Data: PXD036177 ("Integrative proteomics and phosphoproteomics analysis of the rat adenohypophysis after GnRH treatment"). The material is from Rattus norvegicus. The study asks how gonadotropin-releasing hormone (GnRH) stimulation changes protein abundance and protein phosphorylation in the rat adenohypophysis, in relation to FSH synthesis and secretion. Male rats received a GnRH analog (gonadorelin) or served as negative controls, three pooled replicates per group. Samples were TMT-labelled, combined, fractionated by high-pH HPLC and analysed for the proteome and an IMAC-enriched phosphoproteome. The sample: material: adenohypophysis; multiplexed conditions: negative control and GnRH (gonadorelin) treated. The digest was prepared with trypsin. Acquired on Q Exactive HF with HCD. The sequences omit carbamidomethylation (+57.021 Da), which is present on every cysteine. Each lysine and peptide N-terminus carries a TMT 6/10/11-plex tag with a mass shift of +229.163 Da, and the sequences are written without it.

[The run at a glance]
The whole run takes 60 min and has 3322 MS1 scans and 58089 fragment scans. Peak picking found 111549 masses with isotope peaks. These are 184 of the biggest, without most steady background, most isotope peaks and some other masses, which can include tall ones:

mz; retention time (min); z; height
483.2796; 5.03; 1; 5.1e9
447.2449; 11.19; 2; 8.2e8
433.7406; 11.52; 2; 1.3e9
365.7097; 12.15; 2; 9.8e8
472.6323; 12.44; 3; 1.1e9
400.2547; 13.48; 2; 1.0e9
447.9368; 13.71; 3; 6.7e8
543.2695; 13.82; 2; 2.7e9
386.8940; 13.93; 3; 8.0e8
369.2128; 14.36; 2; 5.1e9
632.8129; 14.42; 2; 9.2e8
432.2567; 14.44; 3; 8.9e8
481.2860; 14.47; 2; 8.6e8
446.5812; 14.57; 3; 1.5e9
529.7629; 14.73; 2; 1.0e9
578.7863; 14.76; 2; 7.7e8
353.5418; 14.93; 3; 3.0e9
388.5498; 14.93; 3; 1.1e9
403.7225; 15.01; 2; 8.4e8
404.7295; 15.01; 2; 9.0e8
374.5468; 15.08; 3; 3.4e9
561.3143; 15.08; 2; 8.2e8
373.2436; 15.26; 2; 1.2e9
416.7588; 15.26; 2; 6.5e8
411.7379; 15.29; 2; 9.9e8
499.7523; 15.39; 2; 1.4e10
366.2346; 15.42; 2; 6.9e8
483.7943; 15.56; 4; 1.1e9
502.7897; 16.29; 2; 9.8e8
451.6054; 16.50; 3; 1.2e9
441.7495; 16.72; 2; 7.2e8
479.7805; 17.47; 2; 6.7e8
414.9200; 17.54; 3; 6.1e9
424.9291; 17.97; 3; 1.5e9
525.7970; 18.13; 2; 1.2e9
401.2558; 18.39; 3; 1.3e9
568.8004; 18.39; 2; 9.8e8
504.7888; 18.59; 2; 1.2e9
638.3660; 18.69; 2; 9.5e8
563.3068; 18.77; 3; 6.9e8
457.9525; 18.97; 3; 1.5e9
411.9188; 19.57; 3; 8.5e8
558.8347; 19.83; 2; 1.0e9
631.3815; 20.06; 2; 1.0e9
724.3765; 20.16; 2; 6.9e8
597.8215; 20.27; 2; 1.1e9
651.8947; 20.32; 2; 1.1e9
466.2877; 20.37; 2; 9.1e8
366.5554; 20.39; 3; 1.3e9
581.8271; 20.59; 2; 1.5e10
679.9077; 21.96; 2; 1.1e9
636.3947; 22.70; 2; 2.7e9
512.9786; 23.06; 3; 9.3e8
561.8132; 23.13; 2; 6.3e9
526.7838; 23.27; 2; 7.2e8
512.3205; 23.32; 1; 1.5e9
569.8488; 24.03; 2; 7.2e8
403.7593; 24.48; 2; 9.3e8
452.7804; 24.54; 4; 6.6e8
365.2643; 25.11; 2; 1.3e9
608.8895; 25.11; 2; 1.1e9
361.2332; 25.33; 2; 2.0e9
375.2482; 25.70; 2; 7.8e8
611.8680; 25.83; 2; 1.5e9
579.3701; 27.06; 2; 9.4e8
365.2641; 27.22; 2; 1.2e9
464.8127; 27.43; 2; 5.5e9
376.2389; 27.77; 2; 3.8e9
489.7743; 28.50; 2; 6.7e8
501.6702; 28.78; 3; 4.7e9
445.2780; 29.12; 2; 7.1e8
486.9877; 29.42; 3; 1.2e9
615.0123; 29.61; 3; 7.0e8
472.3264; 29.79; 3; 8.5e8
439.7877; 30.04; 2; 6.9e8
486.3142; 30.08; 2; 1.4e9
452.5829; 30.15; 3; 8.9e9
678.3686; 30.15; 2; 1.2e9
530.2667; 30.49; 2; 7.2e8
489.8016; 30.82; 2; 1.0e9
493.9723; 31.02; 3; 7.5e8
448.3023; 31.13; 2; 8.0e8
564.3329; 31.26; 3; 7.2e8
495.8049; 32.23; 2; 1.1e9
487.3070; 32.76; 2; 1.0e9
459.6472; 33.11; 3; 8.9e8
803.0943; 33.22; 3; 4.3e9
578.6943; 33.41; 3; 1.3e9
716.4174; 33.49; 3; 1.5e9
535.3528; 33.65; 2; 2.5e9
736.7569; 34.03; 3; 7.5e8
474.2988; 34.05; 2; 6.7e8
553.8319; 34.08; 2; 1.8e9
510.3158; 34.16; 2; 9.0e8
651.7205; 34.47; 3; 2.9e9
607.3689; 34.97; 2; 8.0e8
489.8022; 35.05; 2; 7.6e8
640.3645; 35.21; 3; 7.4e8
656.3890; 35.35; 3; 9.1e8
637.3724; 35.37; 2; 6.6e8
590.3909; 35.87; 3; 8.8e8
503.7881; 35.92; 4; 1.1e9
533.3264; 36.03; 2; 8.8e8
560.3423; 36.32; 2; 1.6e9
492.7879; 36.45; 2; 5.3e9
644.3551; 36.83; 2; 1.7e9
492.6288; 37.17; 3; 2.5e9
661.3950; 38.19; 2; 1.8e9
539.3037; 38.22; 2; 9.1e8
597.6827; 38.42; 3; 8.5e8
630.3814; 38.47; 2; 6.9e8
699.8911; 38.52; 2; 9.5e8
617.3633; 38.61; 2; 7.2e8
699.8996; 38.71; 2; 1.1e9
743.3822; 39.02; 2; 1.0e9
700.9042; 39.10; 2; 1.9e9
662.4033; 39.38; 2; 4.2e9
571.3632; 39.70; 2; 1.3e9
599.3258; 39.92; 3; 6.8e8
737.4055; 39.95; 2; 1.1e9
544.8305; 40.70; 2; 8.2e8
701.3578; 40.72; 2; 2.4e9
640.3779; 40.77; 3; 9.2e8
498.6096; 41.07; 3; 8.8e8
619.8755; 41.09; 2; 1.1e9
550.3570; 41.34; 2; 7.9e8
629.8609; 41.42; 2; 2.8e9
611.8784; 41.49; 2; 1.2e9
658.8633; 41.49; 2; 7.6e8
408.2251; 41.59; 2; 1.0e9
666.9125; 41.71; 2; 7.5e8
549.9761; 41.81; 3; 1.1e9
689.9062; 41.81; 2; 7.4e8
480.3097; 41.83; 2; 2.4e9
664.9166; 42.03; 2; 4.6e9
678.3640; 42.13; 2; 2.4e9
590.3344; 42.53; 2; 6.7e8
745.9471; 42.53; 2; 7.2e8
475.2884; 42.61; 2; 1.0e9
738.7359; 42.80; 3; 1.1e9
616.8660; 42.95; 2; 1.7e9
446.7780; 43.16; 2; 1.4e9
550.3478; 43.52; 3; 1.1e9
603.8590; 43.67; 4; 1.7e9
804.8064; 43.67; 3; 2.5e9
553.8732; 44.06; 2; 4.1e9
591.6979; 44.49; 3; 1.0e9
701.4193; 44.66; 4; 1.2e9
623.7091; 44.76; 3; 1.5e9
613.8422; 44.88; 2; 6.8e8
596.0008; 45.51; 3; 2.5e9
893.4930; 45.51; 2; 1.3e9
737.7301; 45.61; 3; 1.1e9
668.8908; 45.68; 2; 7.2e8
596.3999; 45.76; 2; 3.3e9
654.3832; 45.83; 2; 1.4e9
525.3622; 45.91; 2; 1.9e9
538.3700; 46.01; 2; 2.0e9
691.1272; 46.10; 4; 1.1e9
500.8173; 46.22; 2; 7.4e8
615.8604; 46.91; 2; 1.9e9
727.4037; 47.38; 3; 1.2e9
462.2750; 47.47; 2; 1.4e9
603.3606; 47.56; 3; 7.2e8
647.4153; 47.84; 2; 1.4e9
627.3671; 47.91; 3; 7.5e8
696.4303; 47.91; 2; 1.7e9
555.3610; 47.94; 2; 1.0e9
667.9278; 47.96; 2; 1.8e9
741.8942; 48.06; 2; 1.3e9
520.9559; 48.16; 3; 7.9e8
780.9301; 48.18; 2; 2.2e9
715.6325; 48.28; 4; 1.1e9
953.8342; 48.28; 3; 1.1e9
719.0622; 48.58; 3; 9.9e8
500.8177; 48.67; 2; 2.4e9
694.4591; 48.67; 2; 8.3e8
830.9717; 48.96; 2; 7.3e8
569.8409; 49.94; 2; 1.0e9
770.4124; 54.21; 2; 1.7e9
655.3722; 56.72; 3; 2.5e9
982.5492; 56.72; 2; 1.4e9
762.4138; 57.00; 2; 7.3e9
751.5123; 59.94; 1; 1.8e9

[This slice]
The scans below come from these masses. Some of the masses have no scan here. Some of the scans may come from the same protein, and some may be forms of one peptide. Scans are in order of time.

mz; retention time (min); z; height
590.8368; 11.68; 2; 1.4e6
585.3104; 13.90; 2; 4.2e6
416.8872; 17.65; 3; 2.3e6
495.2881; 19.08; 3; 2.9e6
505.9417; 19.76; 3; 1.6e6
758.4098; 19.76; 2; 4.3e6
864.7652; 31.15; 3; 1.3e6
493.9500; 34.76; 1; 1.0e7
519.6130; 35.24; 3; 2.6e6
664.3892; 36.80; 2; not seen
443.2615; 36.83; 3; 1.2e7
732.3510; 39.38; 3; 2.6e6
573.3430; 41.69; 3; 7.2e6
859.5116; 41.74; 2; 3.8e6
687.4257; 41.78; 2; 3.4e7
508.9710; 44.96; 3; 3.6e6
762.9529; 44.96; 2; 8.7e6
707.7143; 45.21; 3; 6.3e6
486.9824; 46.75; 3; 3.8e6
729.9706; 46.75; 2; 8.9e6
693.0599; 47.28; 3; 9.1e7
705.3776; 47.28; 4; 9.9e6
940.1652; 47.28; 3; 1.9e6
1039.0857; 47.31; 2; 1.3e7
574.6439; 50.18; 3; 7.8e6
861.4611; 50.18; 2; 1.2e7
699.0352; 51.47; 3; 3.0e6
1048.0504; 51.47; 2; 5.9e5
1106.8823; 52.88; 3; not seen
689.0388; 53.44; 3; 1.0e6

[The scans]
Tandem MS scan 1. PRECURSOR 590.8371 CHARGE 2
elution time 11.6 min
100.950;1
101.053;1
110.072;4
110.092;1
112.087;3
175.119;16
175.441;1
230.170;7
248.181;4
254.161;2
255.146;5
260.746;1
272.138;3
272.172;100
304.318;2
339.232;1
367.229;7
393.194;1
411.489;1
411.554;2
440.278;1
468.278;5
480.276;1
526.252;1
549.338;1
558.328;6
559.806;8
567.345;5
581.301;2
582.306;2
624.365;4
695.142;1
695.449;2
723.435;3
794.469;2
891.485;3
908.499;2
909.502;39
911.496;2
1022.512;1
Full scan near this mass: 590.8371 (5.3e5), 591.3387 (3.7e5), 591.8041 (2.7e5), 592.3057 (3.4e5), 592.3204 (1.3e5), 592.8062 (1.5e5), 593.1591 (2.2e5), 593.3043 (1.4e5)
Ion assignments: y2 = 272.172; b7 = 909.502; y1 = 175.119; b1 = 367.229; intact tag = 230.170; y2-NH3 = 255.146; b2 = 468.278; b3 = 567.345; immonium H = 110.072; b4 = 624.365; b5 = 723.435; immonium R-NH3 = 112.087; b7-H2O = 891.485; y2-H2O = 254.161; b6 = 794.469; a1 = 339.232; b3-H2O = 549.338; a2 = 440.278
Interpretation: HTVGVADPR [secure]
From: Serine/threonine-protein kinase SIK3 (Sik3, M0RD40)

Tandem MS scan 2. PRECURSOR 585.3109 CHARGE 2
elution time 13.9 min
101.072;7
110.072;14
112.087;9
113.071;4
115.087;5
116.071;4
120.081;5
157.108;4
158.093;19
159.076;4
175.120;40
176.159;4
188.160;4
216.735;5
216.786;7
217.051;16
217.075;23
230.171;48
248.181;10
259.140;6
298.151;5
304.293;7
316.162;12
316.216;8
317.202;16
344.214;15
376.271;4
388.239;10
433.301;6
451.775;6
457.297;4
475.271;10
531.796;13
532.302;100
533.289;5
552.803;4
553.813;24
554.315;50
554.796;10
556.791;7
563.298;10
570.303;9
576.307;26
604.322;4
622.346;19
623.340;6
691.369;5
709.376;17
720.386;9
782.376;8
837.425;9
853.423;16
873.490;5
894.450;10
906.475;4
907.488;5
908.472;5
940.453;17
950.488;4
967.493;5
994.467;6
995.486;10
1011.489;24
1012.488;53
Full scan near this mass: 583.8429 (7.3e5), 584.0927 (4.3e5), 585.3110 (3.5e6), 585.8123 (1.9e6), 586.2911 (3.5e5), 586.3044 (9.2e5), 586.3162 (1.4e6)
Ion assignments: intact tag = 230.171; y1 = 175.120; precursor-H2O²⁺ = 576.307; b4 = 622.346; y1-NH3 = 158.093; b5 = 709.376; y8 = 853.423; b1 = 317.202; y3-NH3 = 316.162; b3 = 475.271; b2 = 388.239; b7 = 894.450; b8 = 995.486; immonium R-NH3 = 112.087; b6 = 837.425; y7 = 782.376; immonium Q = 101.072; y2-NH3 = 259.140; immonium F = 120.081; b5-H2O = 691.369; y1-H2O = 157.108; b4-H2O = 604.322
Interpretation: SASFSQGTR [secure]
From: GRB2-associated-binding protein 2 (Gab2, Q9EQH1)

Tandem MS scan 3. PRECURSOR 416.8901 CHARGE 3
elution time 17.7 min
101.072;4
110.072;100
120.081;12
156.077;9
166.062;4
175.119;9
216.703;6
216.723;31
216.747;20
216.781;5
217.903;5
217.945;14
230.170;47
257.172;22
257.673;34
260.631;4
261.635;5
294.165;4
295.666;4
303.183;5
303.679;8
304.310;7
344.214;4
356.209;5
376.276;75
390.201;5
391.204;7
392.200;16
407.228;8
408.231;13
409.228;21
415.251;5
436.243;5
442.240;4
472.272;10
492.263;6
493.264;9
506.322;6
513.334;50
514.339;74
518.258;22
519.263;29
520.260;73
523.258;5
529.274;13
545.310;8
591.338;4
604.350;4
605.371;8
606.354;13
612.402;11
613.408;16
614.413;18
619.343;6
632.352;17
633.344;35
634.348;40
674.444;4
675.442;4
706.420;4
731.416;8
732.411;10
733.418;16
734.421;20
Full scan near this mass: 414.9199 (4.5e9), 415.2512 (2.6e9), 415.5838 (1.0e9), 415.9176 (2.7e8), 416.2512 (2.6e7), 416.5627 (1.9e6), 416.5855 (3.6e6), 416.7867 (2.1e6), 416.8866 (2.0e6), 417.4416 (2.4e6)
Ion assignments: intact tag = 230.170; y4 = 529.274; immonium F = 120.081; b3 = 472.272; y1 = 175.119; b4 = 619.343; b2 = 415.251; immonium Q = 101.072; b1 = 344.214
Interpretation: NAGFTPQER [probable]
From: DNA repair nuclease/redox regulator APEX1 (Apex1, P43138)

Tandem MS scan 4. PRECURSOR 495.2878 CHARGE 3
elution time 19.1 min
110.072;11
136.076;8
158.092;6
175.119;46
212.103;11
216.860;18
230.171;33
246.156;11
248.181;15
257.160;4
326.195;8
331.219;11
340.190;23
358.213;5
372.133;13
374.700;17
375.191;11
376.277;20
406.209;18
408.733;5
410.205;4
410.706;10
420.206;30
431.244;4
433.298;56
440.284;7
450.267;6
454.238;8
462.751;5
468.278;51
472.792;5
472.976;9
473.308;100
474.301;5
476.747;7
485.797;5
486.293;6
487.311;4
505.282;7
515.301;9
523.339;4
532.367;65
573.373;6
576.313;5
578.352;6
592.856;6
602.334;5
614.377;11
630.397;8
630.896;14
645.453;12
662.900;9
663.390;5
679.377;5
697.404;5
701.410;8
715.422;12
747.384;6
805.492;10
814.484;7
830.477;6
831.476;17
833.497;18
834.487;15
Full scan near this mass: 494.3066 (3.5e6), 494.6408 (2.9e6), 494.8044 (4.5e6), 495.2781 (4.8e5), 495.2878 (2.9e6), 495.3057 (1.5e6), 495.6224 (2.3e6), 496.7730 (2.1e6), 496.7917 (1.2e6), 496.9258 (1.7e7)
Ion assignments: y3 = 532.367; y2 = 433.298; b2 = 468.278; intact tag = 230.171; b5²⁺ = 420.206; b4²⁺ = 340.190; y1 = 376.277; int(PNC) = 372.133; y4 = 645.453; immonium H = 110.072; b1 = 331.219; y5 = 805.492; a2 = 440.284; b6²⁺ = 476.747; b2-H2O = 450.267; b4 = 679.377
Interpretation: THPNCIVGK [secure]
From: 1-phosphatidylinositol 3-phosphate 5-kinase (Pikfyve, A0A8I5YBG1)

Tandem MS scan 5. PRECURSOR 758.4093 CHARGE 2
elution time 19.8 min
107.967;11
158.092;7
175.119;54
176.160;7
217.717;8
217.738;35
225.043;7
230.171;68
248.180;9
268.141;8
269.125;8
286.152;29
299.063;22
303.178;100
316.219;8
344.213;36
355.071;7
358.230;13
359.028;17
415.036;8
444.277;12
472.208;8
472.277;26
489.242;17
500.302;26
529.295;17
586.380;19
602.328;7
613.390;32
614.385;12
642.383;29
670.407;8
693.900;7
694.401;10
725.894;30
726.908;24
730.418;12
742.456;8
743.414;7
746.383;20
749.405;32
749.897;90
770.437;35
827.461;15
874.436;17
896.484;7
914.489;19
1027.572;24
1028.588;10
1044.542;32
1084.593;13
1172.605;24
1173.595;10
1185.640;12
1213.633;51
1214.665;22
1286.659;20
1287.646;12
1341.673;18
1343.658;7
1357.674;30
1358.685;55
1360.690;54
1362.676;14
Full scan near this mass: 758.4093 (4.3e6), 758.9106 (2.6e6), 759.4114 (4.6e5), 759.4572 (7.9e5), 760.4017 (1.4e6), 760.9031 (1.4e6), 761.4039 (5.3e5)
Ion assignments: y2 = 303.178; precursor-NH3²⁺ = 749.897; intact tag = 230.171; y1 = 175.119; b10 = 1213.633; b1 = 344.213; b5 = 770.437; y10 = 1044.542; precursor-H2O²⁺ = 749.405; b4 = 642.383; y2-NH3 = 286.152; b2 = 472.277; b8 = 1027.572; y11 = 1172.605; y7 = 746.383; b7 = 914.489; y8 = 874.436; b3 = 529.295; y4 = 489.242; b6 = 827.461; b9 = 1084.593; a4 = 614.385; a10 = 1185.640; a2 = 444.277; a1 = 316.219; y4-NH3 = 472.208; y5 = 602.328; y1-NH3 = 158.092; b7-H2O = 896.484
Interpretation: NQGLQGSLGEQR [secure]
From: CWC25 spliceosome-associated protein homolog (Cwc25, A0A8I5ZK98)

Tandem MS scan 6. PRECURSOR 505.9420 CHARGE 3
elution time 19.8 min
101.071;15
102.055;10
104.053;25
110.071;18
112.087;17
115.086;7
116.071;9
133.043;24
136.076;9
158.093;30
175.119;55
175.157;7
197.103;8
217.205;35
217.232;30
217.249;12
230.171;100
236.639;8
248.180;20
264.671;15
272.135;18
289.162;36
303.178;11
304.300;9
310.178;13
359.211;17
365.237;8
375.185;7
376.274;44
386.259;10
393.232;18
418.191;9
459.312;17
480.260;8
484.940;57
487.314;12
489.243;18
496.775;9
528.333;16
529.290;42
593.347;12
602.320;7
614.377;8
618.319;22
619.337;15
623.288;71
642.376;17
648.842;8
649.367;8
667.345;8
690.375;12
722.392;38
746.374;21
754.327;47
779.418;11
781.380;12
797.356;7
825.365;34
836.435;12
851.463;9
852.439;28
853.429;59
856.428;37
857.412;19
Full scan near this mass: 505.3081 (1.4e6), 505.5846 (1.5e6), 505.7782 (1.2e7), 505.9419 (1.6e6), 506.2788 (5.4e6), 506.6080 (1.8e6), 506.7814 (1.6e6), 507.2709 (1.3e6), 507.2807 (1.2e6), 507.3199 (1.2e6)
The same neutral mass as scan 5, in a different charge state and at about the same time. Shared peaks include that scan's b3, b4, y1, y2, y4, y5 and y7.
Ion assignments: intact tag = 230.171; y1 = 175.119; b3 = 529.290; y8-H2O = 856.428; y1-NH3 = 158.093; y7 = 746.374; y8-NH3 = 857.412; y4 = 489.243; b4 = 642.376; immonium R-NH3 = 112.087; immonium Q = 101.071; y2 = 303.178; immonium E = 102.055; a4 = 614.377; y5 = 602.320
Interpretation: NQGLQGSLGEQR [secure]
From: CWC25 spliceosome-associated protein homolog (Cwc25, A0A8I5ZK98)
Looks chimeric with: YSLEGGR (2+), giving y3 = 289.162; b3 = 593.347; y6 = 618.319; b4 = 722.392; b6 = 836.435

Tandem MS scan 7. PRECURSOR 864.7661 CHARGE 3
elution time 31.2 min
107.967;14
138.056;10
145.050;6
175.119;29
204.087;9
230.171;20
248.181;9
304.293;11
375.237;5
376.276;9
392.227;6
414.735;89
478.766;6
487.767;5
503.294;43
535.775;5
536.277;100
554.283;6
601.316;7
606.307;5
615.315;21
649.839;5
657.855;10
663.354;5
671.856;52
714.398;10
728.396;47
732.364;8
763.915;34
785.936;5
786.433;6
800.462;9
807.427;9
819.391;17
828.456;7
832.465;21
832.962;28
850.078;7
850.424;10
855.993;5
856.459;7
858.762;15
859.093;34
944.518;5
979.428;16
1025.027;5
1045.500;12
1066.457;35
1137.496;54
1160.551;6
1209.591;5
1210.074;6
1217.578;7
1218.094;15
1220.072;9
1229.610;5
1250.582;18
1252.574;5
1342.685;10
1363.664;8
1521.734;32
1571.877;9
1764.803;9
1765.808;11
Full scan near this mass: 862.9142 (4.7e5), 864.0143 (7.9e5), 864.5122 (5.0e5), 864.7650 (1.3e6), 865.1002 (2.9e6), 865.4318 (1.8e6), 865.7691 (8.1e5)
Ion assignments: b7²⁺ = 536.277; b5²⁺ = 414.735; y10 = 1137.496; b10²⁺ = 671.856; b11²⁺ = 728.396; y4 = 503.294; y9 = 1066.457; precursor-NH3³⁺ = 859.093; b12²⁺ = 763.915; y14 = 1521.734; y1 = 175.119; b9²⁺ = 615.315; intact tag = 230.171; y11 = 1250.582; y7 = 819.391; y8 = 979.428; precursor-H2O³⁺ = 858.762; b17²⁺ = 1045.500; y16 iso1 = 1765.808; b10 = 1342.685; b13²⁺ = 807.427; y16 = 1764.803; a5 = 800.462; y6 = 732.364; y12 = 1363.664; b5 = 828.456; b6²⁺ = 478.766; y3 = 375.237; b9-H2O²⁺ = 606.307; b20²⁺ = 1209.591; b9 = 1229.610
Interpretation: MVRPN(deam)QDGTLIASCSNDQTVR [probable]
From: Platelet-activating factor acetylhydrolase IB subunit alpha (Pafah1b1, P63004)

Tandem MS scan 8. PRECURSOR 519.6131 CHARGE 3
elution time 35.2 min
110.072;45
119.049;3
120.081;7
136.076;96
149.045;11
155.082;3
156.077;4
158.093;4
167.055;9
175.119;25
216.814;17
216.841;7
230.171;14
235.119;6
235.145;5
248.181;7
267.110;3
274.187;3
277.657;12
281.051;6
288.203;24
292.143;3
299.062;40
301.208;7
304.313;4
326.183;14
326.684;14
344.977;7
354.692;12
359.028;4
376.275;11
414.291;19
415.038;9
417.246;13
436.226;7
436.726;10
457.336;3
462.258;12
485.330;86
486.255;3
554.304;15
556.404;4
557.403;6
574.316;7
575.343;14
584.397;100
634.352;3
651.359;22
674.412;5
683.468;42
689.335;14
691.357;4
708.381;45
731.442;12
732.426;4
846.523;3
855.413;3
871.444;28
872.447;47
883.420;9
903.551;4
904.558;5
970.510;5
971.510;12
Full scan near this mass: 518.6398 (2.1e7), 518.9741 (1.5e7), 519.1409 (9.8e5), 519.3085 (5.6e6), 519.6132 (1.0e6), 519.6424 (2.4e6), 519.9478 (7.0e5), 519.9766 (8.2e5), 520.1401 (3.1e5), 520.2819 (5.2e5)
Ion assignments: immonium H = 110.072; y1 = 175.119; y5 = 689.335; intact tag = 230.171; b3 = 575.343; b2 = 462.258; b5 = 731.442; y7 = 883.420; y4 = 574.316; b4 = 674.412; y1-NH3 = 158.093; y2 = 274.187
Interpretation: MTLVGHDNWVR [probable]
From: Platelet-activating factor acetylhydrolase IB subunit alpha (Pafah1b1, P63004)

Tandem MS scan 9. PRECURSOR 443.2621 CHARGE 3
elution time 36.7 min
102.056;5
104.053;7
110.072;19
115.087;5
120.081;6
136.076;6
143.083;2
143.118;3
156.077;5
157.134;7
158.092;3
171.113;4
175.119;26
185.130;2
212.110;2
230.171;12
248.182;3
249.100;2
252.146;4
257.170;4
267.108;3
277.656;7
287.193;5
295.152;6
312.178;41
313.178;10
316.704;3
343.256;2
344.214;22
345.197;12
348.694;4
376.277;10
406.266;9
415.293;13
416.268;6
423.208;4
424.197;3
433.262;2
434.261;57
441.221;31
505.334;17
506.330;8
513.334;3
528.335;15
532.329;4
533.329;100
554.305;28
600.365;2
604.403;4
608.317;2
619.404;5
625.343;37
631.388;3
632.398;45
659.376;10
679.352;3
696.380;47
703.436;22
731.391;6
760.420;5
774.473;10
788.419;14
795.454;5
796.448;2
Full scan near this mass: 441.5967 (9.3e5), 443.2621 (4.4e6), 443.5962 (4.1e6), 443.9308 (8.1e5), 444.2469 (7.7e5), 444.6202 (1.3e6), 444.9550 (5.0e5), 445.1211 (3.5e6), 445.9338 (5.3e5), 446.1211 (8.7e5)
Ion assignments: b3 = 533.329; b2 = 434.261; y6 = 696.380; b4 = 632.398; y2 = 312.178; y5 = 625.343; y3 = 441.221; y4 = 554.305; y1 = 175.119; b5 = 703.436; immonium H = 110.072; a3 = 505.334; intact tag = 230.171; b6 = 774.473; y5²⁺ = 313.178; a2 = 406.266; int(AI-CO) = 157.134; y4²⁺ = 277.656; y2-NH3 = 295.152; immonium F = 120.081; b1 = 287.193; y7 = 795.454; int(AA-CO) = 115.087; immonium E = 102.056; y3-H2O = 423.208; a4 = 604.403; int(VA) = 171.113; y6²⁺ = 348.694; int(VA-CO) = 143.118; int(EH) = 267.108; y3-NH3 = 424.197; y1-NH3 = 158.092; y6-NH3 = 679.352; int(AA) = 143.083; int(AI) = 185.130; y5-NH3 = 608.317; int(EH-H2O) = 249.100; y3-H2O²⁺ = 212.110
Interpretation: GFVVAAIEHR [secure]
From: Platelet-activating factor acetylhydrolase 2, cytoplasmic (Pafah2, P83006)

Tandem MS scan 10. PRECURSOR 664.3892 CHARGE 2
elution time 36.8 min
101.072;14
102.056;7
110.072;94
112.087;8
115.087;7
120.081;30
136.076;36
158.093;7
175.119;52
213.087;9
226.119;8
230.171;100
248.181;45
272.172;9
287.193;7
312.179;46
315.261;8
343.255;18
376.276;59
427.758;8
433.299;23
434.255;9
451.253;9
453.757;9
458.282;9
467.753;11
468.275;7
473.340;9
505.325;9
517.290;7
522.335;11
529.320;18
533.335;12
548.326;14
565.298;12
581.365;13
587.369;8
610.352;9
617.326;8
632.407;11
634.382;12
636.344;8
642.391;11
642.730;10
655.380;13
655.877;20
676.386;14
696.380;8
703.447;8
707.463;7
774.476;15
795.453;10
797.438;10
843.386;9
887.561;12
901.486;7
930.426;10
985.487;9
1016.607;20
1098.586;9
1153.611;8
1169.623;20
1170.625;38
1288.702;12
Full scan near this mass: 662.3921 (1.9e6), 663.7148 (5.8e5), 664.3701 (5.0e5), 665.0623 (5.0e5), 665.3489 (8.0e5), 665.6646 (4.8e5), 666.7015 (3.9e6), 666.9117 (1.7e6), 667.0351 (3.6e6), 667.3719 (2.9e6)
The same neutral mass as scan 9, in a different charge state and at about the same time. Shared peaks include that scan's b3, b4, b5, b6, y1, y2, y6 and y7.
Ion assignments: intact tag = 230.171; immonium H = 110.072; y1 = 175.119; y2 = 312.179; immonium F = 120.081; b8 = 1016.607; precursor-NH3²⁺ = 655.877; b6 = 774.476; precursor-H2O²⁺ = 655.380; b7 = 887.561; b3 = 533.335; b4 = 632.407; y7 = 795.453; a3 = 505.325; b2 = 434.255; b5 = 703.447; immonium R-NH3 = 112.087; y6 = 696.380; immonium E = 102.056; b1 = 287.193; y1-NH3 = 158.093
Interpretation: GFVVAAIEHR [secure]
From: Platelet-activating factor acetylhydrolase 2, cytoplasmic (Pafah2, P83006)

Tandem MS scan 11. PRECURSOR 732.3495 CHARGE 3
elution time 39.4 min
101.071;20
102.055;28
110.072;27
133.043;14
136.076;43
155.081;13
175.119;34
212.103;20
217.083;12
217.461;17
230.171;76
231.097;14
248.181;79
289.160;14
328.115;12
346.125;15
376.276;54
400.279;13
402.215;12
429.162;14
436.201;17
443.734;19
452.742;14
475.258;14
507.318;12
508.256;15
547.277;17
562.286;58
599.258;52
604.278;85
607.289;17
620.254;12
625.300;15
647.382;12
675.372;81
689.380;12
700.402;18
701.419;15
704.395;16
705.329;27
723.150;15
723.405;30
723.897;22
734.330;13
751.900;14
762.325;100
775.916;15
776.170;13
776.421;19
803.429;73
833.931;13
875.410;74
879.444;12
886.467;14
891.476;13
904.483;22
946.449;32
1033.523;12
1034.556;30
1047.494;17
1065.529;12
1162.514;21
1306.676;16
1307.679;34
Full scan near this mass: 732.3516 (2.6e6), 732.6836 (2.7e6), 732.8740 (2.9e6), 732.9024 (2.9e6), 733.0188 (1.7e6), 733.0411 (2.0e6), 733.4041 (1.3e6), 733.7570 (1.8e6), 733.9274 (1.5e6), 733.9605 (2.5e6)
Ion assignments: y5 = 762.325; b4 = 675.372; intact tag = 230.171; y6 = 875.410; b5 = 803.429; b3 = 562.286; y4 = 599.258; immonium Y = 136.076; y1 = 175.119; y7 = 946.449; immonium E = 102.055; b6 = 904.483; y9 = 1162.514; immonium Q = 101.071; y3 = 436.201; y8 = 1047.494; int(TED) = 346.125; immonium C(cam) = 133.043; b2 = 475.258; b6-H2O = 886.467; b7 = 1033.523; int(TED-H2O) = 328.115
Interpretation: MNSLQTEDTAIYYCTR [secure]
From: Ig-like domain-containing protein (A0ABK0LP92)

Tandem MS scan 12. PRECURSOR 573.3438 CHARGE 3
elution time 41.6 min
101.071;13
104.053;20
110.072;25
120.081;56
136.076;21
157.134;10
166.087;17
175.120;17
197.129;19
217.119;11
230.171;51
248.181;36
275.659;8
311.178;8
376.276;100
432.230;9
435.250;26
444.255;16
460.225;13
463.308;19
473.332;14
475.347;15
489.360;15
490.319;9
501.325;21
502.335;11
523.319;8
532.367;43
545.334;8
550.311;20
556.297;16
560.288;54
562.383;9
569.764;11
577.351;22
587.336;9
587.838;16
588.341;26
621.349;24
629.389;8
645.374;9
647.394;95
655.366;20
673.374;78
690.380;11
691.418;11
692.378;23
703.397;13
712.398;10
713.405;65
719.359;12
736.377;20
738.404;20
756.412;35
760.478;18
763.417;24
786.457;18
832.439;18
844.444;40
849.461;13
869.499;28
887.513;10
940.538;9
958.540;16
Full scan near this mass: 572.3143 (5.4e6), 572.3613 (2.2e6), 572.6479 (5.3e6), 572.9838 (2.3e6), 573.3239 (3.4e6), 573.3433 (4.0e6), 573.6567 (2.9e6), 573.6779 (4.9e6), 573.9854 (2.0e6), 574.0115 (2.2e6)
Ion assignments: y1 = 376.276; y4 = 647.394; b4 = 673.374; b3 = 560.288; intact tag = 230.171; y3 = 532.367; b6-H2O = 869.499; b4-H2O = 655.366; y5 = 760.478; b5 = 786.457; b7 = 958.540; y2 = 475.347; immonium Q = 101.071; b6 = 887.513; a4 = 645.374; b2 = 432.230; b7-H2O = 940.538
Interpretation: SDQIITAIN(deam)GVK [secure]
From: Polyribonucleotide nucleotidyltransferase 1, mitochondrial (Pnpt1, G3V6G7)

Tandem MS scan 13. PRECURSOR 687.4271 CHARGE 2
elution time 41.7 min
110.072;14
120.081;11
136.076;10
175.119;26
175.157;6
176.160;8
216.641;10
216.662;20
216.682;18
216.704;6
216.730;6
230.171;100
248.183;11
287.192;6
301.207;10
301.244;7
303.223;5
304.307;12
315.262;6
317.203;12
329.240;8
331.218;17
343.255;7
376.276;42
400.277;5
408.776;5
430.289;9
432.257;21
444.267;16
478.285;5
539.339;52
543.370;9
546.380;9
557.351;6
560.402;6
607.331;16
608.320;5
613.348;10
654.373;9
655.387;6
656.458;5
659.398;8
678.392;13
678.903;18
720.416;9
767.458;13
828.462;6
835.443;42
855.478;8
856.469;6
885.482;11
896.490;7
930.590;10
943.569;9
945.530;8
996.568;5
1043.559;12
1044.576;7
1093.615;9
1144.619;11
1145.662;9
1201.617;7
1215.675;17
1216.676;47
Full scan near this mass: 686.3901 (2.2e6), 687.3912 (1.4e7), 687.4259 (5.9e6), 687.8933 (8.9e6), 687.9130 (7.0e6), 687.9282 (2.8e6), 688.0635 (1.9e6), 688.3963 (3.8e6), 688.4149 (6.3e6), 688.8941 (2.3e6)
Ion assignments: intact tag = 230.171; b3-H2O = 539.339; y1 = 376.276; precursor-NH3²⁺ = 678.903; b2 = 444.267; b6 = 885.482; y6 = 930.590; y3-NH3 = 543.370; b1 = 329.240; a1 = 301.244; b3 = 557.351; y3 = 560.402
Interpretation: VDIQEALK [secure]
From: SWI/SNF related, matrix associated, actin dependent regulator of chromatin, subfamily d, member 3 (Smarcd3, A0A8I5ZQQ2)

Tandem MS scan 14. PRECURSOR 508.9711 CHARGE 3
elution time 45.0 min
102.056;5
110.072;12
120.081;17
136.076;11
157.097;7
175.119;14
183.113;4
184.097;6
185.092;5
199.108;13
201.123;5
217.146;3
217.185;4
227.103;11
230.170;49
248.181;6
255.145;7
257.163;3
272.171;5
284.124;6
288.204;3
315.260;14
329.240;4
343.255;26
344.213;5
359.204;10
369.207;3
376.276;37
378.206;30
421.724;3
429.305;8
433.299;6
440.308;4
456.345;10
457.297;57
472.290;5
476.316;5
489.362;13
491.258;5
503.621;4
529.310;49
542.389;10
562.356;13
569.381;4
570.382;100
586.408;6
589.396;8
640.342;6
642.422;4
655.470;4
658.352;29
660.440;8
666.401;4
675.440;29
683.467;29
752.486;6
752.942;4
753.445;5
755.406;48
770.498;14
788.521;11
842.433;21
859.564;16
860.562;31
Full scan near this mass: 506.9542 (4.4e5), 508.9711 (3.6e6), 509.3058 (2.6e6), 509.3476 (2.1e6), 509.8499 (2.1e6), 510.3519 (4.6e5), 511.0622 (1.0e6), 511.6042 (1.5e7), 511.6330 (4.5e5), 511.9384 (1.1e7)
Ion assignments: b4 = 570.382; b3 = 457.297; intact tag = 230.170; y5 = 529.310; y7 = 755.406; y7²⁺ = 378.206; y6 = 658.352; b5 = 683.467; y8 = 842.433; y1 = 175.119; b6 = 770.498; int(PE-CO) = 199.108; int(PE) = 227.103; a4 = 542.389; y3 = 359.204; a3 = 429.305; y2-NH3 = 255.145; int(SP-CO) = 157.097; int(PEG) = 284.124; y6-H2O = 640.342; b6-H2O = 752.486; int(IS) = 201.123; b2 = 344.213; immonium E = 102.056; y2 = 272.171; int(SP) = 185.092; y4 = 472.290; int(IS-H2O) = 183.113; a5 = 655.470; y8²⁺ = 421.724
Interpretation: GGLIISPEGLSPR [secure]
From: Acyl-CoA dehydrogenase family, member 10 (Acad10, A0ABZ3NNP8)

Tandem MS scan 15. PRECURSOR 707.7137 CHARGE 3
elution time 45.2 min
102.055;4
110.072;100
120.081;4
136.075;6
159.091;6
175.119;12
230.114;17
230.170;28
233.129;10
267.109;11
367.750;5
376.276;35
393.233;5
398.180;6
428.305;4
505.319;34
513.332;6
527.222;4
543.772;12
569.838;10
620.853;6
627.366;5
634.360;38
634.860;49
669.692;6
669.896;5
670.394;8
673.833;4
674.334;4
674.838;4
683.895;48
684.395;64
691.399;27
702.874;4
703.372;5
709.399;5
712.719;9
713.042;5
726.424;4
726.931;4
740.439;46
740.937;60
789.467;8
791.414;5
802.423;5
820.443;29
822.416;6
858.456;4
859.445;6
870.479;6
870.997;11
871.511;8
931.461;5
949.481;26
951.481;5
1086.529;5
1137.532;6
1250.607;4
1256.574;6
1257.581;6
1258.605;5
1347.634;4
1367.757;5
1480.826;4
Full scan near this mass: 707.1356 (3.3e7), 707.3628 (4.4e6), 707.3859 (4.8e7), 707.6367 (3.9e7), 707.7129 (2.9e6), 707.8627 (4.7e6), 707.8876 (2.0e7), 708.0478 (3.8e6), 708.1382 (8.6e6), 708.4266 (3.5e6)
Ion assignments: immonium H = 110.072; y1 = 376.276; intact tag = 230.170; y5 = 871.511; y2 = 513.332; b5 = 822.416; b8 = 1137.532; immonium Y = 136.075; b1 = 393.233; y3 = 627.366; b9 = 1250.607
Interpretation: YPATCVTDIMLNHK [secure]
From: Serine/threonine-protein kinase SIK3 (Sik3, M0RD40)

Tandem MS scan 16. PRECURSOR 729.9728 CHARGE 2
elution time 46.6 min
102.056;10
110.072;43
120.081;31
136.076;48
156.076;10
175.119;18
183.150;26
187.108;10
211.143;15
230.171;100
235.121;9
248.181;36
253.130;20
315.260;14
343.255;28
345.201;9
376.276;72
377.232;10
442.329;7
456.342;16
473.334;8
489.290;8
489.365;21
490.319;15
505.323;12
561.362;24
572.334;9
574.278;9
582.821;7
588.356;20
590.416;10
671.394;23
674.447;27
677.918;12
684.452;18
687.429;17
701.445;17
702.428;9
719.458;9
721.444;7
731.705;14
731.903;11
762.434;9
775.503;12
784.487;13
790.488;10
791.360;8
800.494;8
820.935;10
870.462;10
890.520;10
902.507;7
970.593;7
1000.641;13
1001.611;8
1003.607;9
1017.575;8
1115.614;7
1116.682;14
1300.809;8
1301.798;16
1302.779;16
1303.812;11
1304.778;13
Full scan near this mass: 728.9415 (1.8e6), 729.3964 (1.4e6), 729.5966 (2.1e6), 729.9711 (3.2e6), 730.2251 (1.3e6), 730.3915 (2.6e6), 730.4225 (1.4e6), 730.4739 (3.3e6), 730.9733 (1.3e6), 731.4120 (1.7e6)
Ion assignments: intact tag = 230.171; y1 = 376.276; b1 = 343.255; y2 = 489.365; b4 = 684.452; b2 = 456.342; a1 = 315.260; y8 = 1116.682; y5 = 775.503; y6 = 890.520; y7 = 1003.607; precursor-NH3²⁺ = 721.444; b7 = 970.593
Interpretation: ILLDSAQLK [secure]
From: 1-phosphatidylinositol 3-phosphate 5-kinase (Pikfyve, A0A8I5YBG1)

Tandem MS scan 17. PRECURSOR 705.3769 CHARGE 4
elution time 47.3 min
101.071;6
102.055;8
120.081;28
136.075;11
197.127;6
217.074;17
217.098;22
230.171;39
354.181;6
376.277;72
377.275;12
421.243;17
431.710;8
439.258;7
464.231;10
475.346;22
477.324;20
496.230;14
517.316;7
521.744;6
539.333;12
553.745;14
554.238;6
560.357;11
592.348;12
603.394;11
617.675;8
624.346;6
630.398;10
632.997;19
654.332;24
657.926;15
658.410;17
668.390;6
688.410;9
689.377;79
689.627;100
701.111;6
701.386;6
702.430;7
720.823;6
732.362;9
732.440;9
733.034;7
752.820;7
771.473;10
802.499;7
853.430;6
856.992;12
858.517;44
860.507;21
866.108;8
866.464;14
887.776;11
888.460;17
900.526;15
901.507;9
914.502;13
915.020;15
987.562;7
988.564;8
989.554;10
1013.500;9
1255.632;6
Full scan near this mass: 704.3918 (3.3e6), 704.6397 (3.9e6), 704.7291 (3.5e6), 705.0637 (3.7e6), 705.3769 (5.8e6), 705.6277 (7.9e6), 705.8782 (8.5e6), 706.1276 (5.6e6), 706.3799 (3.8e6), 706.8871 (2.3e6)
Ion assignments: precursor-CH4SO⁴⁺ iso1 = 689.627; precursor-CH4SO⁴⁺ = 689.377; y1 = 376.277; b6 = 858.517; intact tag = 230.171; y12³⁺ = 654.332; y2 = 477.324; b8²⁺ = 657.926; y7²⁺ = 553.745; y6²⁺ = 496.230; b12²⁺ = 914.502; b11²⁺ = 856.992; y3-CH4SO = 560.357; b4 = 630.398; y6-CH4SO²⁺ = 464.231; immonium E = 102.055; y5²⁺ = 431.710; y10²⁺ = 752.820; b3 = 517.316; y10-CH4SO²⁺ = 720.823; y7-CH4SO²⁺ = 521.744; precursor-NH3⁴⁺ = 701.111
Interpretation: SSILLDVKPWDDETDM(ox)TK, carrying a sodium ion in place of a proton (+21.982 Da) at an undetermined site [probable]
From: Elongation factor 1-beta (Eef1b2, A6IPG1)

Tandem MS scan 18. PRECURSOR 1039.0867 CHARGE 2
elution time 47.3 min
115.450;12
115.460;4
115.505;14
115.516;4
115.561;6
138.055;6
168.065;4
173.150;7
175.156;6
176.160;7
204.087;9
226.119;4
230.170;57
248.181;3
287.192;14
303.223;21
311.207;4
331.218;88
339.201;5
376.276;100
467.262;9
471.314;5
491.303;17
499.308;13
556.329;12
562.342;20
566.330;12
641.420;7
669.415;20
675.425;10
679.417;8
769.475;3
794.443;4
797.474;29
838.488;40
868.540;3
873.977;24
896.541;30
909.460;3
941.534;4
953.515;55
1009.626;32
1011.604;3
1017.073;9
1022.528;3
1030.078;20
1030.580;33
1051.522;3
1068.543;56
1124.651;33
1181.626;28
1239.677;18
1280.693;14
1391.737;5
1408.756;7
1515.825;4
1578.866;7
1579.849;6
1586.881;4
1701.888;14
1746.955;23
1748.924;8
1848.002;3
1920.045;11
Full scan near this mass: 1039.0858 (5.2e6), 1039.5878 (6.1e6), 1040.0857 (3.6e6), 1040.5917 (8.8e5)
Ion assignments: y1 = 376.276; b1 = 331.218; intact tag = 230.170; y7 = 1068.543; y6 = 953.515; y5 = 838.488; b9 = 1124.651; precursor-NH3²⁺ = 1030.580; b8 = 1009.626; b7 = 896.541; b6 = 797.474; y8 = 1181.626; y14²⁺ = 873.977; y14 = 1746.955; a1 = 303.223; y3 = 562.342; precursor-H2O²⁺ = 1030.078; b5 = 669.415; b10 = 1239.677; y2 = 491.303; y9 = 1280.693; b14 = 1701.888; b3 = 499.308; int(PAGLQV) = 566.330; b4 = 556.329; y4 = 675.425; int(PAGLQ) = 467.262; a5 = 641.420; y10 = 1408.756; y12 = 1578.866; int(PAGL) = 339.201; y10-NH3 = 1391.737; a3 = 471.314; b12 = 1515.825; int(PAG) = 226.119; a7 = 868.540; a6 = 769.475; y7-NH3 = 1051.522
Interpretation: TPAGLQVLN(deam)DYLADK [secure]
From: Elongation factor 1-beta (Eef1b2, A6IPG1)

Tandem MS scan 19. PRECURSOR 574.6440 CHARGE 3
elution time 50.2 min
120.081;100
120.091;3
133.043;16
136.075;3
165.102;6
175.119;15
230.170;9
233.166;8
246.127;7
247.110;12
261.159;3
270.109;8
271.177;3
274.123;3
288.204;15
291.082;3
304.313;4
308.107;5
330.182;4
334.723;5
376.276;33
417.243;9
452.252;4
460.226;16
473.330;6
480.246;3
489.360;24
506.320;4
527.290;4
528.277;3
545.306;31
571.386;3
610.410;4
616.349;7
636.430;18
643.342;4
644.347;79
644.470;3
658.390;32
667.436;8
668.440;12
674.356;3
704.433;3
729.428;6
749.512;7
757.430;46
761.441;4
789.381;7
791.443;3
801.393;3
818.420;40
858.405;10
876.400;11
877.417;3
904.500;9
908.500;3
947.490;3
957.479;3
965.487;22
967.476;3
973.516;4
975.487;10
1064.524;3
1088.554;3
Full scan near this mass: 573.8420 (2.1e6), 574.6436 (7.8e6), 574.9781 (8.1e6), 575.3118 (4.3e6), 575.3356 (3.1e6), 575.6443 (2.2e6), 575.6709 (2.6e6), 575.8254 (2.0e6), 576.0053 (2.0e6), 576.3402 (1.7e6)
Ion assignments: immonium F = 120.081; b4 = 644.347; b5 = 757.430; y6 = 818.420; y5 = 658.390; y4 = 545.306; y7 = 965.487; b2 = 460.226; immonium C(cam) = 133.043; y2 = 288.204; y1 = 175.119; b6 = 904.500; intact tag = 230.170; y3 = 417.243; int(LF-CO) = 233.166; int(CL-CO) = 246.127; a4 = 616.349; int(FC) = 308.107; y4-H2O = 527.290; y4-NH3 = 528.277; b7 = 1064.524; int(CL) = 274.123; y2-NH3 = 271.177; y6-NH3 = 801.393; int(LF) = 261.159
Interpretation: DDLALFCLQELR [secure]
From: ER membrane protein complex subunit 2 (Emc2, B0BNG0)

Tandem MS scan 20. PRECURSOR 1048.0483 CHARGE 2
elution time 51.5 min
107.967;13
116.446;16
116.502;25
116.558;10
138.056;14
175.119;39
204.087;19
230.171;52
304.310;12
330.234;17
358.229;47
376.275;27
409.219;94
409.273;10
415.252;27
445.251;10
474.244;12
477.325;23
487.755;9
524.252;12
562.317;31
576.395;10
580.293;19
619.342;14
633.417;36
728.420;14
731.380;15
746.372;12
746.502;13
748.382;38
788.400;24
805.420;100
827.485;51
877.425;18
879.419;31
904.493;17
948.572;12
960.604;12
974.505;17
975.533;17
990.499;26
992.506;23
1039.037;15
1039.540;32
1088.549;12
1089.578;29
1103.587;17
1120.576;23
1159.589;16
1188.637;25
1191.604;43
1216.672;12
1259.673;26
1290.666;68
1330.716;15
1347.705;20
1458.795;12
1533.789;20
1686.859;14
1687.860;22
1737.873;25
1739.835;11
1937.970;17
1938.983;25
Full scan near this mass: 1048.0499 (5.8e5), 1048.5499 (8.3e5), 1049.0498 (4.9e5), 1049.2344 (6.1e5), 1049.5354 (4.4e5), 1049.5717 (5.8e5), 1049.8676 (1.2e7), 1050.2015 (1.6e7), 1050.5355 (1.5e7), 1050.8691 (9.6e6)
Ion assignments: y7 = 805.420; y3 = 409.219; b10 = 1290.666; intact tag = 230.171; b1 = 358.229; b9 = 1191.604; y1 = 175.119; b5 = 748.382; precursor-NH3²⁺ = 1039.540; b3 = 562.317; b6 = 879.419; b2 = 415.252; y16 = 1737.873; y7-NH3 = 788.400; b8 = 1120.576; b7 = 992.506; b14 iso1 = 1687.860; y14 = 1533.789; y12 = 1347.705; y10 = 1103.587; y9 = 975.533; y8 = 904.493; a1 = 330.234; b7-H2O = 974.505; precursor-H2O²⁺ = 1039.037; b4 = 619.342; b14 = 1686.859; y11 = 1216.672; y4 = 524.252
Interpretation: QGFGEMLQAVPLADSFR [secure]
From: DNA repair nuclease/redox regulator APEX1 (Apex1, P43138)

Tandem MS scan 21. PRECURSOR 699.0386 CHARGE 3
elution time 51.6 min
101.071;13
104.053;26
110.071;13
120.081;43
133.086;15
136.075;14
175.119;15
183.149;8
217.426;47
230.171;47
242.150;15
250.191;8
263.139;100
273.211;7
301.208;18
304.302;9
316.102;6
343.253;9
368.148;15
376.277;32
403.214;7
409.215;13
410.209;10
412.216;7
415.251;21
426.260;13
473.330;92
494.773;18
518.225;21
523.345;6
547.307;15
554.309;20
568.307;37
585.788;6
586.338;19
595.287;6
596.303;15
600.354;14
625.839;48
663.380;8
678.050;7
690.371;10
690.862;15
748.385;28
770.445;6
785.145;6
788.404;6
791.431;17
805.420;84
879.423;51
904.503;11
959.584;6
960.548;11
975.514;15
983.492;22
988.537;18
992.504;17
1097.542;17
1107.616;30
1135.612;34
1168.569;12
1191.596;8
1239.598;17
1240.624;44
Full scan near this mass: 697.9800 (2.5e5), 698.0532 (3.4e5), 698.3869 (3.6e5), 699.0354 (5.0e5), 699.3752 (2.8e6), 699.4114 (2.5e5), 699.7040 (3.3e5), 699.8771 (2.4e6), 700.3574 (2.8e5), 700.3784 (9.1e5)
Same neutral mass as scan 20, at another charge and at about the same time. Recurring here: scan 20's b6, b7, b9, y1, y3, y7, y8 and y9.
Ion assignments: y7 = 805.420; b6 = 879.423; intact tag = 230.171; immonium F = 120.081; b5 = 748.385; immonium M = 104.053; b2 = 415.251; b7 = 992.504; y9 = 975.514; y1 = 175.119; y3 = 409.215; immonium Q = 101.071; y8 = 904.503; y6-H2O = 690.371; b9 = 1191.596; y7²⁺ = 403.214; y5 = 595.287; y7-NH3 = 788.404
Interpretation: QGFGEMLQAVPLADSFR [probable]
From: DNA repair nuclease/redox regulator APEX1 (Apex1, P43138)

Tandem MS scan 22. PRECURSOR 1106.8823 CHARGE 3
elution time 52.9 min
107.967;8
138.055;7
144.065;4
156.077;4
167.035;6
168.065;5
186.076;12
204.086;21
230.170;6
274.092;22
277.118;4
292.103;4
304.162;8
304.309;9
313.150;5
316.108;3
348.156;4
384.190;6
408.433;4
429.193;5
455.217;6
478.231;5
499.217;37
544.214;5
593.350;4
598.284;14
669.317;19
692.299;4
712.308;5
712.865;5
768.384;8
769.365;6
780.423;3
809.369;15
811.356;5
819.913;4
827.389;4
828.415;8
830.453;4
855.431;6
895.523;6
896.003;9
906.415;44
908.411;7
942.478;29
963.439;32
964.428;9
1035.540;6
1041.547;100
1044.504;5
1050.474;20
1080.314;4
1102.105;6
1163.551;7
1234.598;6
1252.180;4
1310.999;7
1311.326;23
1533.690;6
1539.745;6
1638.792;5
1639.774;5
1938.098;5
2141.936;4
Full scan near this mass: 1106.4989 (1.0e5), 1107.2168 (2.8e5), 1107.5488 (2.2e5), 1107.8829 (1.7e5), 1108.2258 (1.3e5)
Ion assignments: b7 = 1041.547; y8 = 906.415; int(PSQAD) = 499.217; y9 = 963.439; b6 = 942.478; y10 = 1050.474; y7 = 809.369; int(PSQADV) = 598.284; y11 = 1163.551; y12 = 1234.598; int(PSQA) = 384.190; intact tag = 230.170; b12 = 1539.745; y3 = 429.193; int(PSQ) = 313.150; y4 = 544.214; int(PPPAD) = 478.231; y6 = 712.308; y1 = 156.077; b3 = 593.350; int(FE) = 277.118; int(FEA) = 348.156; y2 = 316.108
Interpretation: SYIEGYVPSQADVAVFEAISGPPPADLCH [secure]
From: Elongation factor 1-beta (Eef1b2, A6IPG1)

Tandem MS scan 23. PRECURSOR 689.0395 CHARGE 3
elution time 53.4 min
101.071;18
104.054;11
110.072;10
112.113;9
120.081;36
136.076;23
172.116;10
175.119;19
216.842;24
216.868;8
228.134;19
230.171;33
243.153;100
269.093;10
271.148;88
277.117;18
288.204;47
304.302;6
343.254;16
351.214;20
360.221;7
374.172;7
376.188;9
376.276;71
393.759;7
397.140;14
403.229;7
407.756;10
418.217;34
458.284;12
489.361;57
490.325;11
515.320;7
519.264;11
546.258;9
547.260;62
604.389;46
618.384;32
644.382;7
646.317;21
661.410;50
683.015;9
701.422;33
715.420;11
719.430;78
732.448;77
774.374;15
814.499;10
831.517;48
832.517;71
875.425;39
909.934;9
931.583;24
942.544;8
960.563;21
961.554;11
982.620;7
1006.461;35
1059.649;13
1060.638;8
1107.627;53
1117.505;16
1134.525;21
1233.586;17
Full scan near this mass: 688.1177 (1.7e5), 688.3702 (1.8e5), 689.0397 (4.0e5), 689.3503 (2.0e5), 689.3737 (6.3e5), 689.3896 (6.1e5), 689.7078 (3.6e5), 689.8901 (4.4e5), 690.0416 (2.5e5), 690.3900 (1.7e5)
Ion assignments: b4 = 719.430; b5 = 832.517; y2 = 288.204; y7 = 875.425; immonium F = 120.081; y8 = 1006.461; b4-H2O = 701.422; intact tag = 230.171; b3 = 618.384; b6 = 931.583; y9 = 1134.525; y5 = 646.317; y1 = 175.119; immonium Q = 101.071; y10 = 1233.586; y9-NH3 = 1117.505; b1 = 343.254; y6 = 774.374; b7 = 1059.649; immonium M = 104.054; b2 = 490.325; b5-H2O = 814.499; y3 = 403.229
Interpretation: LFQTIVQMTQNEDLR [secure]
From: E3 ubiquitin-protein ligase HACE1 (Hace1, D3ZBM7)

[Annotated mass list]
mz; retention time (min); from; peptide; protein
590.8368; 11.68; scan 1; HTVGVADPR; Sik3
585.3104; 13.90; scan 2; SASFSQGTR; Gab2
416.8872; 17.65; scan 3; NAGFTPQER; Apex1
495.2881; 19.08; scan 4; THPNCIVGK; Pikfyve
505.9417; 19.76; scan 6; NQGLQGSLGEQR; Cwc25
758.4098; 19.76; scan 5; NQGLQGSLGEQR; Cwc25
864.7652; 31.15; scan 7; MVRPN(deam)QDGTLIASCSNDQTVR; Pafah1b1
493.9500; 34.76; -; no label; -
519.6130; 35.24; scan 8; MTLVGHDNWVR; Pafah1b1
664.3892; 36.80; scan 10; GFVVAAIEHR; Pafah2
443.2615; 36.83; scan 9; GFVVAAIEHR; Pafah2
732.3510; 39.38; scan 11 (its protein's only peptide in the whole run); MNSLQTEDTAIYYCTR; Ig-like domain-containing protein (A0ABK0LP92) (rests on one peptide)
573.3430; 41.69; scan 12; SDQIITAIN(deam)GVK; Pnpt1
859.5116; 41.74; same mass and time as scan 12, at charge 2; SDQIITAIN(deam)GVK; Pnpt1
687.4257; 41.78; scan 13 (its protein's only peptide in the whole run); VDIQEALK; Smarcd3 (rests on one peptide)
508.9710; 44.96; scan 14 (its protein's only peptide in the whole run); GGLIISPEGLSPR; Acad10 (rests on one peptide)
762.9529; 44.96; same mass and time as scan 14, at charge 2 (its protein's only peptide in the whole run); GGLIISPEGLSPR; Acad10 (rests on one peptide)
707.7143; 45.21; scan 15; YPATCVTDIMLNHK; Sik3
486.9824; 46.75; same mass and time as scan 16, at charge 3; ILLDSAQLK; Pikfyve
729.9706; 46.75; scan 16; ILLDSAQLK; Pikfyve
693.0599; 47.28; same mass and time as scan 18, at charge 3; TPAGLQVLN(deam)DYLADK; Eef1b2
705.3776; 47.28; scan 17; SSILLDVKPWDDETDM(ox)TK plus a sodium ion in place of a proton (+21.982 Da), site not determined; Eef1b2
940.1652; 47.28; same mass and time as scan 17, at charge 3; SSILLDVKPWDDETDM(ox)TK and a sodium ion in place of a proton (+21.982 Da), position not fixed by the fragments; Eef1b2
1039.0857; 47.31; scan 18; TPAGLQVLN(deam)DYLADK; Eef1b2
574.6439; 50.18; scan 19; DDLALFCLQELR; Emc2
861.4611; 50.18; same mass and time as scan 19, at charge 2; DDLALFCLQELR; Emc2
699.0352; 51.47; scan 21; QGFGEMLQAVPLADSFR; Apex1
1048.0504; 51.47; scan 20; QGFGEMLQAVPLADSFR; Apex1
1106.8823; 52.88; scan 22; SYIEGYVPSQADVAVFEAISGPPPADLCH; Eef1b2
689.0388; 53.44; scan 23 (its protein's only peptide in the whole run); LFQTIVQMTQNEDLR; Hace1 (rests on one peptide)

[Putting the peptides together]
- Scans 1 and 15: 2 peptides of Serine/threonine-protein kinase SIK3 (Sik3, M0RD40). These scans cover residues 468-476 and 1343-1356 of its 1369 residues.
- Scans 3, 20 and 21: 2 peptides of DNA repair nuclease/redox regulator APEX1 (Apex1, P43138). These scans cover residues 228-253 of its 317 residues.
- Scans 4 and 16: 2 peptides of 1-phosphatidylinositol 3-phosphate 5-kinase (Pikfyve, A0A8I5YBG1). These scans cover residues 380-388 and 412-420 of its 2129 residues.
- Scans 7 and 8: 2 peptides of Platelet-activating factor acetylhydrolase IB subunit alpha (Pafah1b1, P63004). These scans cover residues 239-259 and 332-342 of its 410 residues.
- Scans 17, 18 and 22: 3 peptides of Elongation factor 1-beta (Eef1b2, A6IPG1). These scans cover residues 8-51 and 140-157 of its 225 residues.